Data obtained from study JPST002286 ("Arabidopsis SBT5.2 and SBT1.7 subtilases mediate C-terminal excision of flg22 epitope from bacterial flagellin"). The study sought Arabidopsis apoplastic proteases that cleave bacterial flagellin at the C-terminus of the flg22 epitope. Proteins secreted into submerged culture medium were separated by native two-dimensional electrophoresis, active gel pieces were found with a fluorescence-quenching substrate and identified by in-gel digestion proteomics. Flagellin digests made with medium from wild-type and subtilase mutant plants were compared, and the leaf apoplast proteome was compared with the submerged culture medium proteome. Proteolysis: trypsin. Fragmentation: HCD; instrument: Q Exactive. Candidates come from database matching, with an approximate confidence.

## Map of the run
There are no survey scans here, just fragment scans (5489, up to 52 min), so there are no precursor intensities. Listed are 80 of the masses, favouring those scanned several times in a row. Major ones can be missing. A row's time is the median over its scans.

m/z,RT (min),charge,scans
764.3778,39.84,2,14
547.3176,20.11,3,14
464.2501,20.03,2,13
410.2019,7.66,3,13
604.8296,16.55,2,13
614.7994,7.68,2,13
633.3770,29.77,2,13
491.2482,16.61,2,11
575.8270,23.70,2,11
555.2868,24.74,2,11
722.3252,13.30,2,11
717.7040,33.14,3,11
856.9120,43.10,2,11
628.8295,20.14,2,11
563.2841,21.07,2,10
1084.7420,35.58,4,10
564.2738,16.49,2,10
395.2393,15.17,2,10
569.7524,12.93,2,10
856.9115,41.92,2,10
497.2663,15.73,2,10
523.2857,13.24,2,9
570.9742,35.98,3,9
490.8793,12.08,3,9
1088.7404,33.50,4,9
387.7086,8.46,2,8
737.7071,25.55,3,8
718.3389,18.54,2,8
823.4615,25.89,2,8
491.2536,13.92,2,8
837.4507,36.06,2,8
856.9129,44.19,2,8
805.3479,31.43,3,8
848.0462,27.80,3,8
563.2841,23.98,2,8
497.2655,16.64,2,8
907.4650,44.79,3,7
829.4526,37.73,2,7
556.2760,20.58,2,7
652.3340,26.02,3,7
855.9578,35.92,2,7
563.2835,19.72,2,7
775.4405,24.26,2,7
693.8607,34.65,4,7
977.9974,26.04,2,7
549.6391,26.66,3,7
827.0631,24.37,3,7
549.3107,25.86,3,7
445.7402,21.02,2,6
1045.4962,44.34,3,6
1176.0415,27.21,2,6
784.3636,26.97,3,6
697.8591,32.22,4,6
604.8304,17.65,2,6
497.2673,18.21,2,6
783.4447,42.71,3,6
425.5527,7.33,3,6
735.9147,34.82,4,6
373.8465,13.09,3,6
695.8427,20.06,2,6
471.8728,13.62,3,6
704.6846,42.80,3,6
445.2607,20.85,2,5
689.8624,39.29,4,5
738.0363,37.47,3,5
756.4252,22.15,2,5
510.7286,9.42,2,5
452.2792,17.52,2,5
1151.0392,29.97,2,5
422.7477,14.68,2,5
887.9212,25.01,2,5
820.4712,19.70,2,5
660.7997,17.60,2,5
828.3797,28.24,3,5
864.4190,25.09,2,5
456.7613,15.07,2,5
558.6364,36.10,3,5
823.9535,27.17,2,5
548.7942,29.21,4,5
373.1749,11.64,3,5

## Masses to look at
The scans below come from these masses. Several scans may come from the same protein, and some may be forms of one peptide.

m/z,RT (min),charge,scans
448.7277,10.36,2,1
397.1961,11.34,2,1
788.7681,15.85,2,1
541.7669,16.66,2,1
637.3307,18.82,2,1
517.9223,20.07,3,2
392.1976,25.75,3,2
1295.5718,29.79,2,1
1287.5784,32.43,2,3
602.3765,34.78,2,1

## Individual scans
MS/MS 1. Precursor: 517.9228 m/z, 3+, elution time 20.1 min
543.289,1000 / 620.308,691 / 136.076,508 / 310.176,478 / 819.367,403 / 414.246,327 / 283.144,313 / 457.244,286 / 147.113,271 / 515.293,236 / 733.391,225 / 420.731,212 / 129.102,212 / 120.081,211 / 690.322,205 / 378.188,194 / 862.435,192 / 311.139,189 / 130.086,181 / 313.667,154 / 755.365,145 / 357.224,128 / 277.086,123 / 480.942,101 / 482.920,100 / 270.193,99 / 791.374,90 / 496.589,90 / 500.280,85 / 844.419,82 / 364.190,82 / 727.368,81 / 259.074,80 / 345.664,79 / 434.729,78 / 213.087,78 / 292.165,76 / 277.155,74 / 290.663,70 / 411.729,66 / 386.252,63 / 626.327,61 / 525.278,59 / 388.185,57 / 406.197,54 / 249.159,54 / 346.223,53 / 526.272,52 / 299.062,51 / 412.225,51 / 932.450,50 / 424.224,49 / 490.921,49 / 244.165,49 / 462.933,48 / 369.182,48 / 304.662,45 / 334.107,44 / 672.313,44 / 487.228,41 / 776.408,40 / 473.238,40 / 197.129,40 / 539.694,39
Matches:
1. RLSGEM(ox)EIYFYK, very strong
Protein: Kunitz trypsin inhibitor 6 (KTI6, Q0WNE5, Arabidopsis thaliana)
Annotated peaks: 120.081 (imm. F), 129.102 (y1-H2O), 130.086 (y1-NH3), 136.076 (imm. Y), 147.113 (y1), 249.159 (IY-CO internal), 259.074 (EM(ox)-H2O internal), 270.193 (b2), 277.086 (EM(ox) internal), 277.155 (IY internal), 283.144 (YF-CO internal), 292.165 (y2-H2O), 310.176 (y2), 311.139 (YF internal), 334.107 (GEM(ox) internal), 345.664 (b6++), 357.224 (b3), 386.252 (a4), 388.185 (EIY-H2O internal), 406.197 (EIY internal), 414.246 (b4), 424.224 (IYF internal), 457.244 (y3), 496.589 (precursor-CH4SO+++), 515.293 (a5), 525.278 (b5-H2O), 543.289 (b5), 620.308 (y4), 626.327 (b6-CH4SO), 672.313 (b6-H2O), 690.322 (b6), 733.391 (y5), 755.365 (b7-CH4SO), 791.374 (a7), 819.367 (b7), 844.419 (y6-H2O), 862.435 (y6), 932.450 (b8)

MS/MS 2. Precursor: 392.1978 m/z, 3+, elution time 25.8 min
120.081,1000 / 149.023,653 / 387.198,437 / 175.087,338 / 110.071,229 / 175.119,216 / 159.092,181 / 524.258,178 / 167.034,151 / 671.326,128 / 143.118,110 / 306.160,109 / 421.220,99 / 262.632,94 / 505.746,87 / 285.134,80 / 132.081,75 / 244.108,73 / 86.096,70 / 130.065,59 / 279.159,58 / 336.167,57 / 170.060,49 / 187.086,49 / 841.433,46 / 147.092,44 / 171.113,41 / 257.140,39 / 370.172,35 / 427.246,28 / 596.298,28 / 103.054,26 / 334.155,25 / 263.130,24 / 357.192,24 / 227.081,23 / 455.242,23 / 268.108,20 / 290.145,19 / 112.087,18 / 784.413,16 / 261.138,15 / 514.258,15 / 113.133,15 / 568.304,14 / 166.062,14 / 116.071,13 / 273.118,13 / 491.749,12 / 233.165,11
Matches:
1. FWGLFHPDR, very strong
Protein: Glucan endo-1,3-beta-glucosidase, acidic isoform (BG2, P33157, Arabidopsis thaliana)
Annotated peaks: 86.096 (imm. L/I), 110.071 (imm. H), 112.087 (imm. R-NH3), 120.081 (imm. F), 143.118 (GL-CO internal), 159.092 (imm. W), 171.113 (GL internal), 175.119 (y1), 244.108 (WG internal), 257.140 (FH-CO internal), 262.632 (y4++), 273.118 (y2-NH3), 285.134 (FH internal), 290.145 (y2), 306.160 (a2), 334.155 (b2), 336.167 (y5++), 357.192 (WGL internal), 370.172 (y3-NH3), 387.198 (y3), 421.220 (y7++), 455.242 (GLFH internal), 505.746 (y8-NH3++), 514.258 (y8++), 524.258 (y4), 671.326 (y5), 784.413 (y6), 841.433 (y7)

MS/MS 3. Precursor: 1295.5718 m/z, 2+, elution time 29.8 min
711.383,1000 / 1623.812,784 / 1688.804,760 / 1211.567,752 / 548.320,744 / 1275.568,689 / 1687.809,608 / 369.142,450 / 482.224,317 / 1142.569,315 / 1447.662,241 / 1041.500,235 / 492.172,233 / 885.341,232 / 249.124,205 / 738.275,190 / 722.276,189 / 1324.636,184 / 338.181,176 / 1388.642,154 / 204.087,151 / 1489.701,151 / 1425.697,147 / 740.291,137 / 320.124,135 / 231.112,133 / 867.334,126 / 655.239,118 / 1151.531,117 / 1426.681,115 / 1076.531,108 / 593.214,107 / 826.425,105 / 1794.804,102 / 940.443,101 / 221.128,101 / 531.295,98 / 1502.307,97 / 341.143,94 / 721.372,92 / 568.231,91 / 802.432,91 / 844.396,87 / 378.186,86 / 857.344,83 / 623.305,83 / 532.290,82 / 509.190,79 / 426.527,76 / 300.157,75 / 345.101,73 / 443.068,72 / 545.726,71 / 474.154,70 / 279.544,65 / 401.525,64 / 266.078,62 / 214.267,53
Matches:
1. FTFGDGDYPTTISM(ox)TNDYPIYR, very strong
Protein: Kunitz trypsin inhibitor 6 (KTI6, Q0WNE5, Arabidopsis thaliana)
Annotated peaks: 221.128 (a2), 231.112 (b2-H2O), 249.124 (b2), 300.157 (PTT internal), 320.124 (FGD internal), 338.181 (y2), 345.101 (GDGD internal), 378.186 (b3-H2O), 531.295 (y4-NH3), 548.320 (y4), 568.231 (b5), 711.383 (y5), 722.276 (b7-H2O), 740.291 (b7), 844.396 (y14++), 885.341 (b8-H2O), 940.443 (y7), 1041.500 (y8), 1211.567 (y10-CH4SO), 1275.568 (y10), 1388.642 (y11), 1425.697 (y12-CH4SO), 1489.701 (y12), 1623.812 (y14-CH4SO), 1687.809 (y14), 1688.804 (y14 isotope)

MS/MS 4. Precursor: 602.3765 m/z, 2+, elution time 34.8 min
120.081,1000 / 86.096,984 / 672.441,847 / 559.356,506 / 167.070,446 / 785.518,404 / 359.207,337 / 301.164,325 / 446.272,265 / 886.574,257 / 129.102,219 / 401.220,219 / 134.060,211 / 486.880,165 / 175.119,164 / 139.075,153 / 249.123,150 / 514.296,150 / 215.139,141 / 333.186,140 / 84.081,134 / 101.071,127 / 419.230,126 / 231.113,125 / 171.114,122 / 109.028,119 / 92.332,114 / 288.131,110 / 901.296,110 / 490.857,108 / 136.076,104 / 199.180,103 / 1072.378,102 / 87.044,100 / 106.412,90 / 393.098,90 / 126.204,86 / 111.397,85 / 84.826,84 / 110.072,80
Matches:
1. LGFTIILLTGR, very strong
Protein: hypothetical protein (AT9943_LOCUS17021, A0A7G2F1H0, Arabidopsis thaliana)
Annotated peaks: 86.096 (imm. L/I), 120.081 (imm. F), 171.114 (b2), 175.119 (y1), 215.139 (TI internal), 231.113 (FT-H2O internal), 249.123 (FT internal), 333.186 (y3), 401.220 (b4-H2O), 419.230 (b4), 446.272 (y4), 559.356 (y5), 672.441 (y6), 785.518 (y7), 886.574 (y8)

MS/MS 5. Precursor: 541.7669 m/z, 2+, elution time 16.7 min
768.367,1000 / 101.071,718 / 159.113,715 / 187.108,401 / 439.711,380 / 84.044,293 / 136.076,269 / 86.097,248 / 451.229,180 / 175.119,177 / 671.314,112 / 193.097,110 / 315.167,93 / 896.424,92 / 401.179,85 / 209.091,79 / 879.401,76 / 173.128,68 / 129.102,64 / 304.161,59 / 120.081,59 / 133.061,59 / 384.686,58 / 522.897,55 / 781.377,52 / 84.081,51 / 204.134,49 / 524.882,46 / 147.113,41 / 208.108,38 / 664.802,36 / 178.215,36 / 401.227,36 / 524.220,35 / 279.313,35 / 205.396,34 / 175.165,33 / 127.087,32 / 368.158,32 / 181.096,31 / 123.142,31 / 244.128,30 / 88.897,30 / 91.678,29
Matches:
1. SVQPGYFER, very strong
Protein: Glucan endo-1,3-beta-glucosidase 6 (At5g58090, Q93Z08, Arabidopsis thaliana)
Annotated peaks: 84.044 (imm. E-H2O), 101.071 (imm. Q), 120.081 (imm. F), 136.076 (imm. Y), 159.113 (a2), 175.119 (y1), 187.108 (b2), 304.161 (y2), 315.167 (b3), 368.158 (GYF internal), 384.686 (y6++), 439.711 (y7-H2O++), 451.229 (y3), 671.314 (y5), 768.367 (y6), 879.401 (y7-NH3), 896.424 (y7)

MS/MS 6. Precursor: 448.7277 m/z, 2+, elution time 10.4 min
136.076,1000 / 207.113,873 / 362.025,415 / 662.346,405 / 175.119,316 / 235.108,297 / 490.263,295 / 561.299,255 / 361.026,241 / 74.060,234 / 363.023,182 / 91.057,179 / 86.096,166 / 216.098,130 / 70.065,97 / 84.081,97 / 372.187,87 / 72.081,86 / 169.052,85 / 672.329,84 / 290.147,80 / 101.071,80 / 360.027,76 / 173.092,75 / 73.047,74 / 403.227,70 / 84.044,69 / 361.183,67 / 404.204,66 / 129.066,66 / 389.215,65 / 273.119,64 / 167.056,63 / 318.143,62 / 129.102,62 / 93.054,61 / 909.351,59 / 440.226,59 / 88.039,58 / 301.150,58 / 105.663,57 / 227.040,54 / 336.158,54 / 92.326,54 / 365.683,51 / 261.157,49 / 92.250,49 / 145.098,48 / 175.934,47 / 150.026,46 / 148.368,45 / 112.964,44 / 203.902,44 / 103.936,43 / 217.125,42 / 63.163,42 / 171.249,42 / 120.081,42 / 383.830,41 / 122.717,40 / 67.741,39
Matches:
1. AYTATVDR, very strong
Protein: Cyclic phosphodiesterase (At4g18930, O04147, Arabidopsis thaliana)
Annotated peaks: 72.081 (imm. V), 74.060 (imm. T), 88.039 (imm. D), 136.076 (imm. Y), 145.098 (TA-CO internal), 173.092 (TA internal), 175.119 (y1), 207.113 (a2), 235.108 (b2), 273.119 (y2-NH3), 290.147 (y2), 318.143 (b3-H2O), 336.158 (b3), 372.187 (y3-NH3), 389.215 (y3), 404.204 (y7-H2O++), 490.263 (y4), 561.299 (y5), 662.346 (y6)

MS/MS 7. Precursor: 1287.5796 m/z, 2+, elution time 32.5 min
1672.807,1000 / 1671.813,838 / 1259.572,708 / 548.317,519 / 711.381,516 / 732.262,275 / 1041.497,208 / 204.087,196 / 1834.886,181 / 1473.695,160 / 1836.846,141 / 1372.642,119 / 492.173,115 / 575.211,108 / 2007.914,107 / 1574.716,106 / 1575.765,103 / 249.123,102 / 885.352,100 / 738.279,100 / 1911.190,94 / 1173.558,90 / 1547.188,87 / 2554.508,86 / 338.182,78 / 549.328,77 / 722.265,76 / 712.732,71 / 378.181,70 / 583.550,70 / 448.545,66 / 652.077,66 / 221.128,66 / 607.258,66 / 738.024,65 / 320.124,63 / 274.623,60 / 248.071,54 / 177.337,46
Relative to scan 3, this peptide measures about 15.98 Da lighter. The peaks in common include that scan's b2, y2, y4, y5 and y8. Moved by the same mass: that scan's y10 to 1259.572, y11 to 1372.642, y12 to 1473.695, y14 to 1671.813.
Matches:
1. FTFGDGDYPTTISMTNDYPIYR, strong
Protein: Kunitz trypsin inhibitor 6 (KTI6, Q0WNE5, Arabidopsis thaliana)
Annotated peaks: 221.128 (a2), 249.123 (b2), 320.124 (FGD internal), 338.182 (y2), 378.181 (b3-H2O), 548.317 (y4), 711.381 (y5), 1041.497 (y8), 1259.572 (y10), 1372.642 (y11), 1473.695 (y12), 1671.813 (y14), 1672.807 (y14 isotope)

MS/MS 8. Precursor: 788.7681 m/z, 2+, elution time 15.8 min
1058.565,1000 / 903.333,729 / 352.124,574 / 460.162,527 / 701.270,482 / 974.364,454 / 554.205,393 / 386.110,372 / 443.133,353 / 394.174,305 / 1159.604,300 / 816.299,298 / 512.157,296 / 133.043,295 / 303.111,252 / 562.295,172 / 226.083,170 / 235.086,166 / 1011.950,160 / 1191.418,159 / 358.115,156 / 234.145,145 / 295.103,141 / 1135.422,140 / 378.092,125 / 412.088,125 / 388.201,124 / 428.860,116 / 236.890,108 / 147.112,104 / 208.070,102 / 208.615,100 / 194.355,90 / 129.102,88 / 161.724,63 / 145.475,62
Matches: unidentified

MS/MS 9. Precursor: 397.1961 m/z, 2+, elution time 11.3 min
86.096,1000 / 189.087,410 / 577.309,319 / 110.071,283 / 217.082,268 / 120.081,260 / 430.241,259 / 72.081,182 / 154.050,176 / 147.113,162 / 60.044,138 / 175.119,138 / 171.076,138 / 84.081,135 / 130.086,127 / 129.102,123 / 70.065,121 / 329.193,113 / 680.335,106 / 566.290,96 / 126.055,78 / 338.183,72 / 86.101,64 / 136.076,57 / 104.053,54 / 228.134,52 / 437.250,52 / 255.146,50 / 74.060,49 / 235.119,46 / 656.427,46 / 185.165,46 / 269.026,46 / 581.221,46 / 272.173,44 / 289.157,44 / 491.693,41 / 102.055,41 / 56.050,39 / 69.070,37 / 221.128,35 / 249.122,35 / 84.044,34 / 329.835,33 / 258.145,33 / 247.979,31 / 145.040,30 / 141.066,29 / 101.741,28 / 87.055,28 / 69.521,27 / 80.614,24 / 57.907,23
Matches:
1. SEFTGPR, very strong
Protein: Cyclic phosphodiesterase (At4g18930, O04147, Arabidopsis thaliana)
Annotated peaks: 60.044 (a1), 70.065 (imm. P), 74.060 (imm. T), 84.044 (imm. E-H2O), 102.055 (imm. E), 120.081 (imm. F), 175.119 (y1), 189.087 (a2), 217.082 (b2), 255.146 (y2-NH3), 272.173 (y2), 289.157 (y5++), 329.193 (y3), 430.241 (y4), 577.309 (y5)

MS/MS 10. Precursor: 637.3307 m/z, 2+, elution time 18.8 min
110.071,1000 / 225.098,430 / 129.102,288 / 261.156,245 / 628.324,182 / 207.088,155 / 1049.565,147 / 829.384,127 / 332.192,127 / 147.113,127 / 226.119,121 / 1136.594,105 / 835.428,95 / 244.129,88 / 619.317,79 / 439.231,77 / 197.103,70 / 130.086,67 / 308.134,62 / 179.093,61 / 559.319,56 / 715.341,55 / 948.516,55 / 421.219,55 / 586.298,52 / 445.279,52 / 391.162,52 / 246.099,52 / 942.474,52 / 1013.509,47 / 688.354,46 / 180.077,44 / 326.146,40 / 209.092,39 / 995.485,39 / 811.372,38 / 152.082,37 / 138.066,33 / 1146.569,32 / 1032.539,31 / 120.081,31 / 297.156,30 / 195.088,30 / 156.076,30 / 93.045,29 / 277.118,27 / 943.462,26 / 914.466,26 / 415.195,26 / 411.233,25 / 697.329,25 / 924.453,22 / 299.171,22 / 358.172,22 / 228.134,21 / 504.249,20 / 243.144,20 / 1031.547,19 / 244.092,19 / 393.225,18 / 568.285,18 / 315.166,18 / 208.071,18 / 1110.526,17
Matches:
1. HSTLISQNFAR, strong
Protein: hypothetical protein (AT9943_LOCUS12453, A0A7G2ET54, Arabidopsis thaliana)
Annotated peaks: 110.071 (imm. H), 120.081 (imm. F), 197.103 (a2), 207.088 (b2-H2O), 225.098 (b2), 308.134 (b3-H2O), 326.146 (b3), 393.225 (y3), 411.233 (a4), 421.219 (b4-H2O), 439.231 (b4), 628.324 (precursor-H2O++), 835.428 (y7), 948.516 (y8), 1031.547 (y9-H2O), 1032.539 (y9-NH3), 1049.565 (y9), 1136.594 (y10)

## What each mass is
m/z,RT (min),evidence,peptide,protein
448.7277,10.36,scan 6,AYTATVDR,At4g18930
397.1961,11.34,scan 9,SEFTGPR,At4g18930
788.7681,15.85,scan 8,unassigned,-
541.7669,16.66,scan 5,SVQPGYFER,At5g58090
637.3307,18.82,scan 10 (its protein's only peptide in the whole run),HSTLISQNFAR,hypothetical protein (A0A7G2ET54) (rests on one peptide)
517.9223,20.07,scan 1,RLSGEM(ox)EIYFYK,KTI6
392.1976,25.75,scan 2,FWGLFHPDR,BG2
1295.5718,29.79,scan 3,FTFGDGDYPTTISM(ox)TNDYPIYR,KTI6
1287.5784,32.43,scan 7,FTFGDGDYPTTISMTNDYPIYR,KTI6
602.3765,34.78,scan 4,LGFTIILLTGR,hypothetical protein (A0A7G2F1H0)

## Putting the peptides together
- Scans 1, 3 and 7: 2 peptides of Kunitz trypsin inhibitor 6 (KTI6, Q0WNE5, Arabidopsis thaliana). These scans cover residues 159-180 and 185-196 of its 203 residues.
- Scans 6 and 9: 2 peptides of Cyclic phosphodiesterase (At4g18930, O04147, Arabidopsis thaliana). These scans cover residues 32-38 and 69-76 of its 181 residues.